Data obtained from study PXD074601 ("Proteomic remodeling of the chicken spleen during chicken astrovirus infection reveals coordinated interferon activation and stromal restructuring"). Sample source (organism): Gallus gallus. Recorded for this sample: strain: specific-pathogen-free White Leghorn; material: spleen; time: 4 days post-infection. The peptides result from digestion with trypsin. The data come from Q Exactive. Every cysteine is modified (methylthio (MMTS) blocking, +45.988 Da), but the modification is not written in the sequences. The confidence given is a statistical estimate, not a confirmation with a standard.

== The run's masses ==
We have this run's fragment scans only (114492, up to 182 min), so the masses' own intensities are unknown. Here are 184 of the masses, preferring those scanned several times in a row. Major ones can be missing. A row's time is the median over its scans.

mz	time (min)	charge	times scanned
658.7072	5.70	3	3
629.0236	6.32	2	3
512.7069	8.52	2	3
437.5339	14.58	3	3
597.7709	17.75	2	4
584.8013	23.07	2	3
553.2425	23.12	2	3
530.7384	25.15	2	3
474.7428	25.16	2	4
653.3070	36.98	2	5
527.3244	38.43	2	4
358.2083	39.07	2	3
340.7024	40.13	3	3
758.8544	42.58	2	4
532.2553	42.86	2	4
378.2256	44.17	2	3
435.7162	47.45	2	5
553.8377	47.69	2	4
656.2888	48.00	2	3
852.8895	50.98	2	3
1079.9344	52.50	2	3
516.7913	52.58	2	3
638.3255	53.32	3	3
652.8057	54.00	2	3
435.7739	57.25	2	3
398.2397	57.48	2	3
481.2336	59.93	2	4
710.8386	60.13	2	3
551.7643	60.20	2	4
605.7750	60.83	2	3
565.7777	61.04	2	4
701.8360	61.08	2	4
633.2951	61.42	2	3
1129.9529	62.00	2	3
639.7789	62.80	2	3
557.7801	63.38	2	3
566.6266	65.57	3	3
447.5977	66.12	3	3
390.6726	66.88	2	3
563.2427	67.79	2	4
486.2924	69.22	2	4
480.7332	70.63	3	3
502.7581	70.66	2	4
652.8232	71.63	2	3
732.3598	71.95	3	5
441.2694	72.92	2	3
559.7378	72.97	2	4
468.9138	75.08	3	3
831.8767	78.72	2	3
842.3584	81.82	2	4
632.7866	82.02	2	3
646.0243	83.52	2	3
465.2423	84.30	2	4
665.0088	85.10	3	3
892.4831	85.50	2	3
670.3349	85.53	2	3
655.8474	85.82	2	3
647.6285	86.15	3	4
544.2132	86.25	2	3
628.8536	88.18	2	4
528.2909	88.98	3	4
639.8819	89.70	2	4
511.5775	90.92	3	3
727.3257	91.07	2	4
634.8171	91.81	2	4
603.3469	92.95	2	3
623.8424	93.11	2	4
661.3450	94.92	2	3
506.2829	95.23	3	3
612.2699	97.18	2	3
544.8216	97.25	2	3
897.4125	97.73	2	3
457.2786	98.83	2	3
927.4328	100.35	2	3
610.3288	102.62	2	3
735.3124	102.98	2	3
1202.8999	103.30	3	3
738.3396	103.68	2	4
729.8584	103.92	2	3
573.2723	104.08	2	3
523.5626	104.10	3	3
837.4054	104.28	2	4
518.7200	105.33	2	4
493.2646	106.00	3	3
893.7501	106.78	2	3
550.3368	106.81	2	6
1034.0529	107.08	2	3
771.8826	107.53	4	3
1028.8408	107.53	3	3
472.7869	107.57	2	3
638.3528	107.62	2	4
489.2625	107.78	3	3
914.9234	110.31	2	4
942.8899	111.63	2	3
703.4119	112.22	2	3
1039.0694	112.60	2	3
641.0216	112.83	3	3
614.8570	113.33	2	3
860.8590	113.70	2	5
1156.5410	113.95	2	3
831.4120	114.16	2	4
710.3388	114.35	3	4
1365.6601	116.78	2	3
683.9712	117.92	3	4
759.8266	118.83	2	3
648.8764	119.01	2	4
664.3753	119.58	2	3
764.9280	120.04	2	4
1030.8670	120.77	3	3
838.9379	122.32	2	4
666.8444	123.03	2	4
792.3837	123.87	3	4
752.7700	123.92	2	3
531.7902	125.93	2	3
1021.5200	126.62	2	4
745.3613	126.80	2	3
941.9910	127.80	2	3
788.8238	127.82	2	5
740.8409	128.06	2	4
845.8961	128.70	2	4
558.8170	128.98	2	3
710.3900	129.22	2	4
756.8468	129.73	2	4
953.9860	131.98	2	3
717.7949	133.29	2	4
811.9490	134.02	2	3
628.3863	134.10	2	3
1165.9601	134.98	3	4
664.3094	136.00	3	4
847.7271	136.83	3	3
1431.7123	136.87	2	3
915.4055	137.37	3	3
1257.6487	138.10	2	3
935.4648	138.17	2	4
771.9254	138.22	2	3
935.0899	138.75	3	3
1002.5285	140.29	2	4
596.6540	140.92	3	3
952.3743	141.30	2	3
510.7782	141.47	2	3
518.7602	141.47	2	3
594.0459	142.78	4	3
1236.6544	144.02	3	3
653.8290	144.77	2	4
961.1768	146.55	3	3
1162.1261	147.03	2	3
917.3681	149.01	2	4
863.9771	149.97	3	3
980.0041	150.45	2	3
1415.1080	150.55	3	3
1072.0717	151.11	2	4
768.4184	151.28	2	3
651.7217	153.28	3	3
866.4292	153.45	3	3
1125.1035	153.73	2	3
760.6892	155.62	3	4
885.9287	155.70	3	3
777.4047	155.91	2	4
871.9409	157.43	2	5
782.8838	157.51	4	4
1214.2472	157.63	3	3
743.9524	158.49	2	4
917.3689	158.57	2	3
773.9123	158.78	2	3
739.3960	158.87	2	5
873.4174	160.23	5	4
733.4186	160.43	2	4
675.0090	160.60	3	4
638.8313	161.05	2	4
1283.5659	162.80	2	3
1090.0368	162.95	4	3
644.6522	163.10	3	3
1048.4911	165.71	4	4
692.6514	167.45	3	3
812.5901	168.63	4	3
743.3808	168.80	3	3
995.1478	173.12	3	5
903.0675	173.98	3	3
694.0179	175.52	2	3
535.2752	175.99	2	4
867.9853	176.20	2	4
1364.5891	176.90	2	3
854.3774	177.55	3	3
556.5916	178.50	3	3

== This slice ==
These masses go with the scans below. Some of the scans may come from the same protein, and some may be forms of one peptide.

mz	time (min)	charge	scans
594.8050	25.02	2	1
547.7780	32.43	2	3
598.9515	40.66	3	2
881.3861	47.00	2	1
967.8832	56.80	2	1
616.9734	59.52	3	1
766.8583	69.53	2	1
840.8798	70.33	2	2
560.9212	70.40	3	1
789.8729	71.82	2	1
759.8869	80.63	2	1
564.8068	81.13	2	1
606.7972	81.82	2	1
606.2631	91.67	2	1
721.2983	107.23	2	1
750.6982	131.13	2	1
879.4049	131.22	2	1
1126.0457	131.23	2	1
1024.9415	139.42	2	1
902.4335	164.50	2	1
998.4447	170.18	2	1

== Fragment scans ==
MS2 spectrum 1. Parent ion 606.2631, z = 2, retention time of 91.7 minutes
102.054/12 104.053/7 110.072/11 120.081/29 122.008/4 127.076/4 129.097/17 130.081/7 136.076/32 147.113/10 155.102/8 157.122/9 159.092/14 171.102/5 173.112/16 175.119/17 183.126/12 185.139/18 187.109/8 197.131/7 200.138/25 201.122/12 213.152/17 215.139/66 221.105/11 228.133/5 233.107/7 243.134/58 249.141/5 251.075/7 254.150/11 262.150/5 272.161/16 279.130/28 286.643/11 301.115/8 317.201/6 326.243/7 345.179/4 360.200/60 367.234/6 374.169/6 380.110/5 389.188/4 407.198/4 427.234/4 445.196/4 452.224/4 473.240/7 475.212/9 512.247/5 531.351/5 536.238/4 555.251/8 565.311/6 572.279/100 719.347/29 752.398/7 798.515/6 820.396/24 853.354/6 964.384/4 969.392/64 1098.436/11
Peaks accounted for:
102.05	E immonium
120.08	F immonium
175.12	y1
215.14	a2
243.13	b2
286.64	y6 2+
301.12	internal DGAG
360.20	y4
555.25	y6-NH3
572.28	y6
719.35	y7
820.40	y8
969.39	y9
1098.44	y10
Putative IDs: {"LECTFPDGAGR": "99%"}
Protein: Nidogen 2 (NID2, A0A8V0ZB31)

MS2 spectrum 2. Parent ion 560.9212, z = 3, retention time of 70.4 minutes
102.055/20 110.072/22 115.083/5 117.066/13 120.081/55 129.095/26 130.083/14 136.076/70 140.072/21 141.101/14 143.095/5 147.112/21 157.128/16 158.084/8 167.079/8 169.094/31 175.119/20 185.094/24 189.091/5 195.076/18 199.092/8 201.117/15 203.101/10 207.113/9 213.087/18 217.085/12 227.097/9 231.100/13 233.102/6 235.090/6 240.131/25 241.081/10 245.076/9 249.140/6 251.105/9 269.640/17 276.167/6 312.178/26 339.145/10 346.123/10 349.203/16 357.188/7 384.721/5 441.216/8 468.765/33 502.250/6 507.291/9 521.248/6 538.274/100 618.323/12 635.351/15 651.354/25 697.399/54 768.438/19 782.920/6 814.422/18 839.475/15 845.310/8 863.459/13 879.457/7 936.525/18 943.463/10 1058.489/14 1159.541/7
Peaks accounted for:
102.06	a1
110.07	H immonium
120.08	F immonium
136.08	Y immonium
175.12	y1
203.10	a2
213.09	b2-H2O
231.10	b2
245.08	internal DE
269.64	y4 2+
312.18	y2
346.12	internal TDE
441.22	y3
521.25	y4-NH3
538.27	y4
651.35	y5
814.42	y6
943.46	y7
1058.49	y8
1159.54	y9
Putative IDs: {"ETGSFTDEYLPEHR": "99%"}
Protein: Nidogen 2 (NID2, A0A8V0ZB31)

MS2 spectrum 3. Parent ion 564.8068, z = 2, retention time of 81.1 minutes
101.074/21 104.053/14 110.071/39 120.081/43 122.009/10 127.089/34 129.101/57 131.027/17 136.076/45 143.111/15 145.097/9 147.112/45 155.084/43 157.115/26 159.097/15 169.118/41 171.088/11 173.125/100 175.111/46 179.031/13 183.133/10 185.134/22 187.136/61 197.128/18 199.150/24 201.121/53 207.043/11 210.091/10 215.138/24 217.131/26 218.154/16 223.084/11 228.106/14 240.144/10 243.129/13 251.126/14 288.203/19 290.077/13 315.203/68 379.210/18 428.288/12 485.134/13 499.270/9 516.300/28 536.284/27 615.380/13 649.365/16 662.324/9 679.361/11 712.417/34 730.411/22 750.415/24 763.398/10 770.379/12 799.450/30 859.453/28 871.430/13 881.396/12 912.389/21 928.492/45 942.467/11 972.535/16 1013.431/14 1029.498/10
Peaks accounted for:
104.05	M immonium
201.12	b2
288.20	y2
499.27	y4-NH3
516.30	y4
712.42	y6
799.45	y7
928.49	y8
Putative IDs: {"TVESPVPMLR": "99%"}
Protein: 5'-3' exoribonuclease 2 (XRN2, Q5ZIP4)

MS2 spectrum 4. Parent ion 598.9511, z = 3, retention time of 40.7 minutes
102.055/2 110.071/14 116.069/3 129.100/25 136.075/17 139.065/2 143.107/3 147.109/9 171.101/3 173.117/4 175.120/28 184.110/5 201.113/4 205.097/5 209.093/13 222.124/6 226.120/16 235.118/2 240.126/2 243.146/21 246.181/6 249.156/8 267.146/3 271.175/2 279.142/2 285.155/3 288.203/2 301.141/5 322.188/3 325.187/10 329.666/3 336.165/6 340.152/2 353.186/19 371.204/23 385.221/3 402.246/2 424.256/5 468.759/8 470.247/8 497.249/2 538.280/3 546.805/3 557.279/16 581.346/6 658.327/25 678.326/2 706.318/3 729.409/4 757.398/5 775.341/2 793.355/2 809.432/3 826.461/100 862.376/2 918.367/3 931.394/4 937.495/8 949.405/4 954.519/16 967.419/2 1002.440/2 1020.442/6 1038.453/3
Peaks accounted for:
102.06	a1
110.07	H immonium
136.08	Y immonium
175.12	y1
279.14	y5 2+
329.67	y6 2+
470.25	y4
557.28	y5
658.33	y6
678.33	a5
706.32	b5
757.40	y7
775.34	b6-H2O
793.36	b6
862.38	b7-H2O
949.41	b8-H2O
967.42	b8
1020.44	b9-H2O
1038.45	b9
Putative IDs: {"ELYHYSSSAVTSSAHR": "99%"}
Protein: Nidogen 2 (NID2, A0A8V0ZB31)

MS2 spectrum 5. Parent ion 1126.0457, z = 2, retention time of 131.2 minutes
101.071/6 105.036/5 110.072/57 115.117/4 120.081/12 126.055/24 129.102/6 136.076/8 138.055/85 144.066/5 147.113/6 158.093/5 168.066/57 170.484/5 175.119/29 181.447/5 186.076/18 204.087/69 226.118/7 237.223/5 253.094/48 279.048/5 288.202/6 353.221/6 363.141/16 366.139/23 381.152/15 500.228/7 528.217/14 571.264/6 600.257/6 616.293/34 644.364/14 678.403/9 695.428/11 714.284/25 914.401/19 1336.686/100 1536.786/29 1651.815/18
Peaks accounted for:
101.07	Q immonium
110.07	H immonium
120.08	F immonium
158.09	y1-NH3
175.12	y1
253.09	b2
288.20	y2
363.14	b3-H2O
381.15	b3
500.23	a4
528.22	b4
678.40	y5-NH3
695.43	y5
714.28	b6
914.40	b8
1336.69	y11
1536.79	y13
1651.82	y14
Putative IDs: {"HDQFADSLPASEQEFIFIR picked at isotope +1": "99%"}
Protein: 5'-3' exoribonuclease 2 (XRN2, Q5ZIP4)

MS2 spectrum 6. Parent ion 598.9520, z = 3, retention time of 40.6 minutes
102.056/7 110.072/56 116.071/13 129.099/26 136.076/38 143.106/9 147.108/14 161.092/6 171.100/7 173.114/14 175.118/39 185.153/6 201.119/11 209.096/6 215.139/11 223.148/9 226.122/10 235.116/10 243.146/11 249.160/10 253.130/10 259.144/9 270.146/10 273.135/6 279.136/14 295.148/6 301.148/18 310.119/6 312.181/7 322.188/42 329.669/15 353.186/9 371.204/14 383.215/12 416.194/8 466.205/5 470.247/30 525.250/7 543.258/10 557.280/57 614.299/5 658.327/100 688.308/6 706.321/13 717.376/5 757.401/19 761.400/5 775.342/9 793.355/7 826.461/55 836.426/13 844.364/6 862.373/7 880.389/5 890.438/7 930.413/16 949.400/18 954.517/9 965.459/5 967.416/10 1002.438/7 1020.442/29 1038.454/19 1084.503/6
The same precursor as scan 4 and at about the same time. Recurring here: that scan's b8, b9, y1, y4, y5, y6, y6 2+ and y7.
Peaks accounted for:
102.06	a1
110.07	H immonium
136.08	Y immonium
175.12	y1
215.14	a2
295.15	y2-NH3
312.18	y2
329.67	y6 2+
383.22	y3
470.25	y4
525.25	b4-H2O
543.26	b4
557.28	y5
658.33	y6
688.31	b5-H2O
706.32	b5
757.40	y7
775.34	b6-H2O
793.36	b6
862.37	b7-H2O
880.39	b7
949.40	b8-H2O
967.42	b8
1020.44	b9-H2O
1038.45	b9
Putative IDs: {"ELYHYSSSAVTSSAHR": "99%"}
Protein: Nidogen 2 (NID2, A0A8V0ZB31)

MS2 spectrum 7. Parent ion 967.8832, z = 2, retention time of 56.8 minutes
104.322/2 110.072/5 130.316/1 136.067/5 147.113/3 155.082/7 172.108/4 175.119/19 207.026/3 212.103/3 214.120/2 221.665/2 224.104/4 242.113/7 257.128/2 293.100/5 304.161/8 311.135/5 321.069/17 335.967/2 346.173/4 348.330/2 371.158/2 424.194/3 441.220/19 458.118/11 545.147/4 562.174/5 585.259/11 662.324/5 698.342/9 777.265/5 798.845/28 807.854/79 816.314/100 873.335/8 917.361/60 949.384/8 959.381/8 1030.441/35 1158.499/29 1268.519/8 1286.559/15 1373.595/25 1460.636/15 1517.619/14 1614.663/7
Peaks accounted for:
110.07	H immonium
155.08	internal PG
175.12	y1
207.03	b2
212.10	internal NP
224.10	internal PGS-H2O
242.11	internal PGS
304.16	y2
321.07	b3
424.19	y3-NH3
441.22	y3
458.12	b5-NH3
545.15	b6-NH3
562.17	b6
585.26	internal PGSSQQ
777.27	b8
798.85	y14-H2O 2+
807.85	y14 2+
816.31	y6
917.36	y7
1030.44	y8
1158.50	y9
1286.56	y10
1373.60	y11
1460.64	y12
Putative IDs: {"CGNPGSSQQLTPCEHER": "99%"}
Protein: Nidogen 2 (NID2, A0A8V0ZB31)

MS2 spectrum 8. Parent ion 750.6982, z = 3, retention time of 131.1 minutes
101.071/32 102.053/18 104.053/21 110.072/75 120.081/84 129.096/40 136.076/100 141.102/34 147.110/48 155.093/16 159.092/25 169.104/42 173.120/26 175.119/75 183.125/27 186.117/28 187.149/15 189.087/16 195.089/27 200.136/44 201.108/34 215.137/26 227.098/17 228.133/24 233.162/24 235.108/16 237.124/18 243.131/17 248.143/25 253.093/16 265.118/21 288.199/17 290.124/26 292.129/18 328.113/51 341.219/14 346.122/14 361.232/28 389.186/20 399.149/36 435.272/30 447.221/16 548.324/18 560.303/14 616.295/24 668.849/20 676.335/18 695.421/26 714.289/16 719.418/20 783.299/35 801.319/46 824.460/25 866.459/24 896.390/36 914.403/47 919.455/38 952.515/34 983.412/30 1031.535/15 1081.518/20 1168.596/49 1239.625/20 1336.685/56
Peaks accounted for:
101.07	Q immonium
102.05	E immonium
110.07	H immonium
120.08	F immonium
175.12	y1
253.09	b2
288.20	y2
435.27	y3
668.85	y11 2+
695.42	y5
714.29	b6
783.30	b7-H2O
801.32	b7
824.46	y6
896.39	b8-H2O
914.40	b8
952.52	y7
1168.60	y9
1239.63	y10
1336.69	y11
Putative IDs: {"HDQFADSLPASEQEFIFIR": "99%"}
Protein: 5'-3' exoribonuclease 2 (XRN2, Q5ZIP4)

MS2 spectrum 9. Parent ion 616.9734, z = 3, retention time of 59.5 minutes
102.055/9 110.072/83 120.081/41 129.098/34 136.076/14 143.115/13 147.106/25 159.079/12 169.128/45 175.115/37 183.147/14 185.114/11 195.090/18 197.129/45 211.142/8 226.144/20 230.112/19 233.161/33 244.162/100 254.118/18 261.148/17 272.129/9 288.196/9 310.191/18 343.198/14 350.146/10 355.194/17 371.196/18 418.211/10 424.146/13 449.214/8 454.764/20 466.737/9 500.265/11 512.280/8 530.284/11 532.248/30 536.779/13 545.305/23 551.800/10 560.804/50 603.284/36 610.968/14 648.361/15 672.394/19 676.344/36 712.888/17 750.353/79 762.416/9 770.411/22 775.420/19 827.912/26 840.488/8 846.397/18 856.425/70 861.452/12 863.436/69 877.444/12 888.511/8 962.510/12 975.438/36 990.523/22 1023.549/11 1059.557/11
Peaks accounted for:
102.06	E immonium
110.07	H immonium
195.09	b2
500.27	y4
610.97	parent-H2O 3+
648.36	y12 2+
712.89	y13 2+
770.41	y14 2+
827.91	y15 2+
856.43	y16 2+
Putative IDs: {"HGDDESSPGVVLRPPMR": "90%"}
Protein: Nidogen 2 (NID2, A0A8V0ZB31)

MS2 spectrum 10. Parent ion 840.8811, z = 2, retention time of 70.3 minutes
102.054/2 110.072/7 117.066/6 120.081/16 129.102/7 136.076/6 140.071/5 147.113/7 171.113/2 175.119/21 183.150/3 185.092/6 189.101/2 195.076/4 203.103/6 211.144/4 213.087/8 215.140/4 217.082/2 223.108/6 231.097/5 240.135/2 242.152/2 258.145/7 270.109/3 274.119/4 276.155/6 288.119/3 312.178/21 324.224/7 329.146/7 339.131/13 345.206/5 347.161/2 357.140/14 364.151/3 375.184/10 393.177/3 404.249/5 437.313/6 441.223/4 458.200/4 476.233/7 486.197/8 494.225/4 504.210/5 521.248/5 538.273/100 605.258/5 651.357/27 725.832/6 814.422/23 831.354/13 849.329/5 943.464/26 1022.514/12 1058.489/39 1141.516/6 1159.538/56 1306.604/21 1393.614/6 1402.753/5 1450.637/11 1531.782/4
Same neutral mass as scan 2, at another charge and at about the same time. Recurring here: that scan's y2, y3, y4, y5, y6, y7, y8 and y9.
Peaks accounted for:
102.05	a1
110.07	H immonium
120.08	F immonium
136.08	Y immonium
175.12	y1
183.15	internal LP-CO
203.10	a2
211.14	internal LP
213.09	b2-H2O
217.08	internal TD
231.10	b2
270.11	b3-H2O
288.12	b3
312.18	y2
357.14	b4-H2O
364.15	internal FTD
393.18	internal TGSF
441.22	y3
504.21	b5-H2O
521.25	y4-NH3
538.27	y4
605.26	b6-H2O
651.36	y5
725.83	y12 2+
814.42	y6
849.33	b8-H2O
943.46	y7
1058.49	y8
1159.54	y9
1306.60	y10
Putative IDs: {"ETGSFTDEYLPEHR": "99%"}
Protein: Nidogen 2 (NID2, A0A8V0ZB31)

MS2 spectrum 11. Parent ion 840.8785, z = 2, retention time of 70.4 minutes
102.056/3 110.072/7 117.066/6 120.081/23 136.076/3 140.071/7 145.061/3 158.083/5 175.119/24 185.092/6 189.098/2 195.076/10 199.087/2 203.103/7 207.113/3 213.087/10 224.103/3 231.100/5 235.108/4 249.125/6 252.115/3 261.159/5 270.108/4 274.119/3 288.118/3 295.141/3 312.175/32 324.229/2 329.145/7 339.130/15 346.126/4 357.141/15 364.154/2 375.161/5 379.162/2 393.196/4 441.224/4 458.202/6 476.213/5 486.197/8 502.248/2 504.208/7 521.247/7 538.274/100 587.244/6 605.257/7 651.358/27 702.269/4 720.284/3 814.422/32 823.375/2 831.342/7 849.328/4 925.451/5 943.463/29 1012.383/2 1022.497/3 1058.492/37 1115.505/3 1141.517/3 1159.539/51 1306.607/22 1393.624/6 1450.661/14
Same neutral mass as scan 2, in a different charge state and at about the same time. Recurring here: that scan's y2, y3, y4, y5, y6, y7, y8 and y9.
Peaks accounted for:
102.06	a1
110.07	H immonium
117.07	internal GS-CO
120.08	F immonium
136.08	Y immonium
145.06	internal GS
175.12	y1
203.10	a2
207.11	internal SF-CO
213.09	b2-H2O
231.10	b2
235.11	internal SF
249.13	internal FT
270.11	b3-H2O
288.12	b3
312.18	y2
346.13	internal TDE
357.14	b4-H2O
441.22	y3
504.21	b5-H2O
521.25	y4-NH3
538.27	y4
605.26	b6-H2O
651.36	y5
720.28	b7-H2O
814.42	y6
849.33	b8-H2O
925.45	y7-H2O
943.46	y7
1012.38	b9-H2O
1058.49	y8
1159.54	y9
1306.61	y10
1450.66	y12
Putative IDs: {"ETGSFTDEYLPEHR": "99%"}
Protein: Nidogen 2 (NID2, A0A8V0ZB31)

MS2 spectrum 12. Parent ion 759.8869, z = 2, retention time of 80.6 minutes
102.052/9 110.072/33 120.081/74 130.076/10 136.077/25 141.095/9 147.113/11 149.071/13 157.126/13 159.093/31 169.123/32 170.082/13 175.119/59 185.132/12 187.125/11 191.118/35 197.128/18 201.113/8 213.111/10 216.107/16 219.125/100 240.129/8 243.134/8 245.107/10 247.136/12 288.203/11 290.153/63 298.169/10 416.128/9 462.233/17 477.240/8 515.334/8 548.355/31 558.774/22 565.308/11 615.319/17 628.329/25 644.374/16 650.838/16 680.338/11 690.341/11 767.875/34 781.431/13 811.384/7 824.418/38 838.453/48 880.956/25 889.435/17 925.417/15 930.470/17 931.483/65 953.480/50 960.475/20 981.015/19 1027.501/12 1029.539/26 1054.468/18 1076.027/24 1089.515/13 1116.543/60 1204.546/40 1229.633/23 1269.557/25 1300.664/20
Peaks accounted for:
110.07	H immonium
120.08	F immonium
136.08	Y immonium
175.12	y1
191.12	a2
288.20	y2
290.15	b3
477.24	y8 2+
515.33	y4
558.77	y9 2+
615.32	y10 2+
644.37	y5
650.84	y11 2+
781.43	y6
838.45	y7
953.48	y8
1116.54	y9
1229.63	y10
1300.66	y11
Putative IDs: {"AFALYDGHEQVLR": "99%"}
Protein: Nidogen 2 (NID2, A0A8V0ZB31)
Apparently also in the isolation window: FVSQENMDNYLR, charge 2, m/z 758.35; its peaks: b4 462.23, y4 565.31, y5 680.34, y7 925.42, y8 1054.47, y10 1269.56

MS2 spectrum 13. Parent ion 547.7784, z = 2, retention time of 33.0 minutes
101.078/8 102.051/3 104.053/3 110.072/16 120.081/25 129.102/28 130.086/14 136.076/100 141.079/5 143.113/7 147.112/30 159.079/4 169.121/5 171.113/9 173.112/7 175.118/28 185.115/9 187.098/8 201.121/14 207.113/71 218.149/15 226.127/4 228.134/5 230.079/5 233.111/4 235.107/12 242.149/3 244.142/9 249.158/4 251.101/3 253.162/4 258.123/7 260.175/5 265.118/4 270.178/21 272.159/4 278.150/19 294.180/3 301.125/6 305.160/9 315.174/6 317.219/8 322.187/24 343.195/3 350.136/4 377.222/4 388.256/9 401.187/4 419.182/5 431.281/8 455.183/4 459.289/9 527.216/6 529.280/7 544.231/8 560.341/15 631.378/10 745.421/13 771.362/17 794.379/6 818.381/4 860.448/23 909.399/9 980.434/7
Peaks accounted for: no ion series assigned
Putative IDs: no confident match

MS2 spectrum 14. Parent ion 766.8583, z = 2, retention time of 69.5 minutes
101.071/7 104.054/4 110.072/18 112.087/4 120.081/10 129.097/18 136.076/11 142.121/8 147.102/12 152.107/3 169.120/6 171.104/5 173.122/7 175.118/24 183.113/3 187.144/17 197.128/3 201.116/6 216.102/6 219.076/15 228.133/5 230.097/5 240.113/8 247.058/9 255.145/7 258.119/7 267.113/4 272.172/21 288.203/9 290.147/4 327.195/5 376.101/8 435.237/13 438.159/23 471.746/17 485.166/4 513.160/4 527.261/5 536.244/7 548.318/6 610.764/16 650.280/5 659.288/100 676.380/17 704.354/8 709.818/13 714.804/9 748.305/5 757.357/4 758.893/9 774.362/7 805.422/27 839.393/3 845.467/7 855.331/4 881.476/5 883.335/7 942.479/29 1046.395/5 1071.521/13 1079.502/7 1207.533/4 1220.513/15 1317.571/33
Peaks accounted for:
101.07	Q immonium
110.07	H immonium
112.09	R-NH3 immonium
136.08	Y immonium
175.12	y1
187.14	a2
197.13	b2-H2O
247.06	internal PC
255.15	y2-NH3
272.17	y2
376.10	internal PCE
435.24	y3
471.75	y7 2+
513.16	internal PCEH
527.26	y8-H2O 2+
548.32	y4
610.76	y9 2+
650.28	y10-H2O 2+
659.29	y10 2+
676.38	y5
709.82	y11 2+
757.36	parent-H2O 2+
805.42	y6
942.48	y7
1071.52	y8
1220.51	y9
1317.57	y10
Putative IDs: {"LTPCEHEQLYPR picked at isotope +1": "99%"}
Protein: Nidogen 2 (NID2, A0A8V0ZB31)

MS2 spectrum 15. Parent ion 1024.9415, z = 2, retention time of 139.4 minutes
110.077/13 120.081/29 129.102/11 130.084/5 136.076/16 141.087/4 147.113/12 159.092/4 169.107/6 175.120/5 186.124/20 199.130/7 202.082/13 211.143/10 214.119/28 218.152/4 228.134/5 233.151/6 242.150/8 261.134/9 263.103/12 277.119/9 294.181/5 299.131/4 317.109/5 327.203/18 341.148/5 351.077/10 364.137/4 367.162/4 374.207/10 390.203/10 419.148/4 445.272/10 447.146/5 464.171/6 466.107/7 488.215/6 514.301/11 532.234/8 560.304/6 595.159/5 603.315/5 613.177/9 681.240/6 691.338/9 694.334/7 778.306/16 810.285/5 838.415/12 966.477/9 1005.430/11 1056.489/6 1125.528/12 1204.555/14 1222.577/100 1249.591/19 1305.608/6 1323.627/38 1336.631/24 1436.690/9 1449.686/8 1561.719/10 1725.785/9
Peaks accounted for:
120.08	F immonium
129.10	y1-H2O
147.11	y1
202.08	internal SN
218.15	y2
228.13	internal NL
263.10	b2
277.12	internal EF
317.11	internal DSN
351.08	internal SNC
364.14	internal CIT
445.27	y4
447.15	b4-NH3
464.17	b4
466.11	internal DSNC
560.30	y5
595.16	b5-H2O
613.18	b5
691.34	y6
810.29	b7-NH3
838.42	y7
1125.53	y10
1204.56	y11-H2O
1222.58	y11
1305.61	y12-H2O
1323.63	y12
1436.69	y13
Putative IDs: {"FDSNCITPGTEFMDNLAK": "99%"}
Protein: 5'-3' exoribonuclease 2 (XRN2, Q5ZIP4)

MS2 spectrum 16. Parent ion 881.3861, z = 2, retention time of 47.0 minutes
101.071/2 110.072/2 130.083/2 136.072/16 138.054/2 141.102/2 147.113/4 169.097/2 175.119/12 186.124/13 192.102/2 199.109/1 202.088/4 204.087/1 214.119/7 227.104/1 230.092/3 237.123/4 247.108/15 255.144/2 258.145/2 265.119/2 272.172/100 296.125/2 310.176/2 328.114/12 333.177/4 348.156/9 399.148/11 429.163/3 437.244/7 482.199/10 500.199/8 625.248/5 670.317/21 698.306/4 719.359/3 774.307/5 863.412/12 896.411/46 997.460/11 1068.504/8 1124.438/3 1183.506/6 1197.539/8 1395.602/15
Peaks accounted for:
175.12	y1
199.11	internal TP
227.10	internal PE
237.12	a2
247.11	b2-H2O
255.14	y2-NH3
265.12	b2
272.17	y2
328.11	internal PDD
348.16	b3-H2O
429.16	internal TPDD
500.20	internal PDDAT
625.25	internal PEPGED
670.32	y6
698.31	y13 2+
896.41	y8
997.46	y9
1068.50	y10
1395.60	y13
Putative IDs: {"YTTPDDATPEPGEDPR picked at isotope +1": "99%"}
Protein: Guanine nucleotide-binding protein G(s) subunit alpha (GNASXL, A0A3Q2TWD9)

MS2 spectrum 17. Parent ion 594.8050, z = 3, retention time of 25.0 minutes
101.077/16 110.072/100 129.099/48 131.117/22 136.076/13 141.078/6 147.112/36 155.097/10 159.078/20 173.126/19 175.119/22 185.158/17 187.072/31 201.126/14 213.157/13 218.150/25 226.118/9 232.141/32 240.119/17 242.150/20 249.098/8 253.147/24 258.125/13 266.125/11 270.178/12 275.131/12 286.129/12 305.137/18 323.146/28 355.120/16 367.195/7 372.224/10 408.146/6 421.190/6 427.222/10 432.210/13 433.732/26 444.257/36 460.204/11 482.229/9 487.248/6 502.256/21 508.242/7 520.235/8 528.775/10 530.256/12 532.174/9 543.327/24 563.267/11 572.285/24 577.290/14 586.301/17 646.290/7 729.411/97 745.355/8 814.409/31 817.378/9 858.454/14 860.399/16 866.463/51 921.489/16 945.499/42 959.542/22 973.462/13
Peaks accounted for: no ion series assigned
Putative IDs: unknown
Several fragments fit a peptide of similar m/z: GQHHWVPATR, charge 2, m/z 594.81; its peaks: y1 175.12, b3 323.15, y4 444.26, b4 460.20, y5 543.33, b6 745.36, y7 866.46

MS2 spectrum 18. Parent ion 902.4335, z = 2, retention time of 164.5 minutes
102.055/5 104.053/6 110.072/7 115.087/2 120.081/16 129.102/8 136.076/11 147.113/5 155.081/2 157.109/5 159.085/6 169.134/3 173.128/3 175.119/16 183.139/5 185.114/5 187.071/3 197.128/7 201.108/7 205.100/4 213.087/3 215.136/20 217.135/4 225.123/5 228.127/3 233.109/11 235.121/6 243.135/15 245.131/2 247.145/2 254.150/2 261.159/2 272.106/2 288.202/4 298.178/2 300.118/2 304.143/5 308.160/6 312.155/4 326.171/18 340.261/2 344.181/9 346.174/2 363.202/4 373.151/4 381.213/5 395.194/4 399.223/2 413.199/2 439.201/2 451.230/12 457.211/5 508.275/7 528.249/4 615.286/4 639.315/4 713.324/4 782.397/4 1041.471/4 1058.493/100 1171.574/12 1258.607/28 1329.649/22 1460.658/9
Peaks accounted for:
102.06	a1
104.05	M immonium
120.08	F immonium
157.11	y1-H2O
175.12	y1
215.14	a2
217.14	internal PF-CO
225.12	b2-H2O
243.14	b2
245.13	internal PF
298.18	internal SLP
326.17	b3-H2O
344.18	b3
346.17	internal PFT
451.23	y3
457.21	b4-H2O
528.25	b5-H2O
615.29	b6-H2O
713.32	y5
1041.47	y8-NH3
1058.49	y8
1171.57	y9
1258.61	y10
1329.65	y11
Putative IDs: {"ELTMASLPFTFDFER": "99%"}
Protein: 5'-3' exoribonuclease 2 (XRN2, Q5ZIP4)

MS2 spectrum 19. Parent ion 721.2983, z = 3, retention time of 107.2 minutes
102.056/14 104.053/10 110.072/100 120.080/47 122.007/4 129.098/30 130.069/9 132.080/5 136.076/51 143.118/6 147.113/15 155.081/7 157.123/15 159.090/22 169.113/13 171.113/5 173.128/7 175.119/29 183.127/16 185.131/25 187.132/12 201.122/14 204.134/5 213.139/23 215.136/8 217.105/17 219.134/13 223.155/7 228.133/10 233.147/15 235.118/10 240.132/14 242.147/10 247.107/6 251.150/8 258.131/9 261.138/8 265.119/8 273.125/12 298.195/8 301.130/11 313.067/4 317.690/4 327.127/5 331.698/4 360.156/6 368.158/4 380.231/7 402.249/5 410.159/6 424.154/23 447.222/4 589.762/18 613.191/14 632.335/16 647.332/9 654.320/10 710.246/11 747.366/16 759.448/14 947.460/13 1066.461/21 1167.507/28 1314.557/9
Peaks accounted for:
102.06	E immonium
110.07	H immonium
120.08	F immonium
136.08	Y immonium
143.12	internal AV-CO
171.11	internal AV
175.12	y1
228.13	internal NI
235.12	internal PH
301.13	b2
313.07	internal YC
402.25	y3
424.15	b6 2+
613.19	b4
632.34	y5
710.25	b5
747.37	y6
1066.46	y9
1167.51	y10
Putative IDs: {"HYCYPHFTCAVDTENIR picked at isotope +1": "99%"}
Protein: Guanine nucleotide-binding protein G(s) subunit alpha (GNASXL, A0A3Q2TWD9)

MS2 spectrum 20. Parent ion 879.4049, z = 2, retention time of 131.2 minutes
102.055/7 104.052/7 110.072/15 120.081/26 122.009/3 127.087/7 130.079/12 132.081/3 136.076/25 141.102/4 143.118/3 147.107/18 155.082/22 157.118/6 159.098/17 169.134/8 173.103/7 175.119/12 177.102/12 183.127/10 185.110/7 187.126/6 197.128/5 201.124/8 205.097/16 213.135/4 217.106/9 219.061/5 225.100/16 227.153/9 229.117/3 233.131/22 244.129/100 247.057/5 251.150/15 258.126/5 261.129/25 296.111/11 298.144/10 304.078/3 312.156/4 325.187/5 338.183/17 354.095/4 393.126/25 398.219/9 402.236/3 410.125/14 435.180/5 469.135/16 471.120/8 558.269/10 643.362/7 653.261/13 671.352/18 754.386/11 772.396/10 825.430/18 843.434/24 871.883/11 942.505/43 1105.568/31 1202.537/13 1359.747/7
Peaks accounted for:
110.07	H immonium
127.09	internal PG-CO
136.08	Y immonium
155.08	internal PG
219.06	internal CP-CO
225.10	b2
244.13	y3
247.06	internal CP
251.15	internal HL
304.08	internal CPG
338.18	b3
393.13	y4
558.27	b5
671.35	b6
754.39	b7-H2O
772.40	b7
825.43	b8-H2O
843.43	b8
942.51	b9
1105.57	b10
Putative IDs: {"SHLYGITAVYPYCPGA": "99%"}
Protein: Nidogen 2 (NID2, A0A8V0ZB31)

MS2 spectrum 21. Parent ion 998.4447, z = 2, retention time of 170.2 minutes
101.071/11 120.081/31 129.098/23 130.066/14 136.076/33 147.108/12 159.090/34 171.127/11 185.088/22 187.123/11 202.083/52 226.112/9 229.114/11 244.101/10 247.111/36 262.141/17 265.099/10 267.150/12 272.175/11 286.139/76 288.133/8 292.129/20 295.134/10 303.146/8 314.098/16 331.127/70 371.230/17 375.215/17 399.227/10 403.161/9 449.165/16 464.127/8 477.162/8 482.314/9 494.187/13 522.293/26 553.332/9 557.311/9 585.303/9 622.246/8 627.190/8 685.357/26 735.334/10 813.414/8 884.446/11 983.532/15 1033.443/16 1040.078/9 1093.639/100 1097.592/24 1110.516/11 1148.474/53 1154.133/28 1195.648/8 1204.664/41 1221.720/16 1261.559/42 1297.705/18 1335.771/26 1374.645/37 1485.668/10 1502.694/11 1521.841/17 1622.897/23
Peaks accounted for:
101.07	Q immonium
120.08	F immonium
136.08	Y immonium
202.08	b2
262.14	y2
314.10	b3-NH3
331.13	b3
464.13	internal DCAQ
477.16	b4-NH3
494.19	b4
522.29	y4
622.25	b5
685.36	y5
735.33	b6
813.41	y6
884.45	y7
1033.44	y8
1148.47	y9
1261.56	y10
1374.65	y11
1485.67	y12-NH3
1502.69	y12
Putative IDs: {"SNEYQLIDCAQYFLDK": "99%"}
Protein: Guanine nucleotide-binding protein G(s) subunit alpha (GNASXL, A0A3Q2TWD9)

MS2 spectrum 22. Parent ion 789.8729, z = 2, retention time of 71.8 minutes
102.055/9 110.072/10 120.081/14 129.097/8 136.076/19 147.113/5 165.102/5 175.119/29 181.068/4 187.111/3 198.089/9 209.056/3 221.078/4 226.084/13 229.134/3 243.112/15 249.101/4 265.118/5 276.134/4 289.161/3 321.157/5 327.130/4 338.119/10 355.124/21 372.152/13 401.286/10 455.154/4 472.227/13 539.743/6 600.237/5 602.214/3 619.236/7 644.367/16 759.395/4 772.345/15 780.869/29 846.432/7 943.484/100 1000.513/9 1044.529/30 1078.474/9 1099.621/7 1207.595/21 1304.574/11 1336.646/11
Peaks accounted for:
102.06	E immonium
136.08	Y immonium
175.12	y1
226.08	b2-NH3
243.11	b2
265.12	internal YT
355.12	b3-NH3
372.15	b3
401.29	y3
619.24	b5-NH3
644.37	y5
759.40	y6
780.87	parent-H2O 2+
846.43	y7
943.48	y8
1044.53	y9
1207.60	y10
1336.65	y11
Putative IDs: {"QNEYTPSDQDLLR": "99%"}
Protein: Guanine nucleotide-binding protein G(s) subunit alpha (GNASXL, A0A3Q2TWD9)

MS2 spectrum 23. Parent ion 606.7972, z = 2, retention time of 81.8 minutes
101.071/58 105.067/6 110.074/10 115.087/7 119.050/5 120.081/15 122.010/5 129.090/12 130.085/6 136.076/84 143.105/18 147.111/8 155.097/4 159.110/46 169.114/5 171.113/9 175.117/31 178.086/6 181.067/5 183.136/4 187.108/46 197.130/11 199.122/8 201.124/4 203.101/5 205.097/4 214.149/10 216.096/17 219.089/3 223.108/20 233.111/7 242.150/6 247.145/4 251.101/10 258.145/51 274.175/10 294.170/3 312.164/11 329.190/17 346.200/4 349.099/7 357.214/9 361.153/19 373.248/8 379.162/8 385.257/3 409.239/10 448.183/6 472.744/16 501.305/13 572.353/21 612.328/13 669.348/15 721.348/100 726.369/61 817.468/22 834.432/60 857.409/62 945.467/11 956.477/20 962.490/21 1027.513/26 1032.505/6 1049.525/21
Peaks accounted for:
101.07	Q immonium
136.08	Y immonium
175.12	y1
223.11	a2
251.10	b2
349.10	internal CAQ
361.15	b3-H2O
379.16	b3
501.31	y4
572.35	y5
721.35	y6
834.43	y7
945.47	y8-NH3
962.49	y8
1032.51	y9-NH3
1049.53	y9
Putative IDs: {"YSQICAQVVR": "99%"}
Protein: ATP5E synthase (ATP5E, A0A8V0YNP2)

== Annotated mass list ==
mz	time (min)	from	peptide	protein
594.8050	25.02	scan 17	unknown	-
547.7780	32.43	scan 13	unknown	-
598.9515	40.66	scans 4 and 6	ELYHYSSSAVTSSAHR	NID2
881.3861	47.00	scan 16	YTTPDDATPEPGEDPR picked at isotope +1	GNASXL
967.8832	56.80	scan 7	CGNPGSSQQLTPCEHER	NID2
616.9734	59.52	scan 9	HGDDESSPGVVLRPPMR	NID2
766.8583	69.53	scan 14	LTPCEHEQLYPR picked at isotope +1	NID2
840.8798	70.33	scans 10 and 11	ETGSFTDEYLPEHR	NID2
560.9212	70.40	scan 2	ETGSFTDEYLPEHR	NID2
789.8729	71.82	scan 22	QNEYTPSDQDLLR	GNASXL
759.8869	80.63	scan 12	AFALYDGHEQVLR	NID2
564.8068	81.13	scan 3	TVESPVPMLR	XRN2
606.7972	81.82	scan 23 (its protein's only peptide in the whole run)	YSQICAQVVR	ATP5E (rests on one peptide)
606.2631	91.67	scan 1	LECTFPDGAGR	NID2
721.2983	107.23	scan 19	HYCYPHFTCAVDTENIR picked at isotope +1	GNASXL
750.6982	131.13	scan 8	HDQFADSLPASEQEFIFIR	XRN2
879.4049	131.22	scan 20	SHLYGITAVYPYCPGA	NID2
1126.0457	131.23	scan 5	HDQFADSLPASEQEFIFIR picked at isotope +1	XRN2
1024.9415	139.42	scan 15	FDSNCITPGTEFMDNLAK	XRN2
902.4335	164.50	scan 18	ELTMASLPFTFDFER	XRN2
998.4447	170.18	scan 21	SNEYQLIDCAQYFLDK	GNASXL

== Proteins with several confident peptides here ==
- Scans 1, 2, 4, 6, 7, 9, 10, 11, 12, 14 and 20: 8 peptides of Nidogen 2 (NID2, A0A8V0ZB31). These scans cover residues 38-54, 547-562, 606-618, 816-827, 877-893, 1248-1258 and 1294-1323 of its 1325 residues.
- Scans 3, 5, 8, 15 and 18: 4 peptides of 5'-3' exoribonuclease 2 (XRN2, Q5ZIP4). These scans cover residues 155-172, 287-305, 316-330 and 733-742 of its 949 residues.
- Scans 16, 19, 21 and 22: 4 peptides of Guanine nucleotide-binding protein G(s) subunit alpha (GNASXL, A0A3Q2TWD9). These scans cover residues 189-204, 210-222, 341-356 and 380-396 of its 417 residues.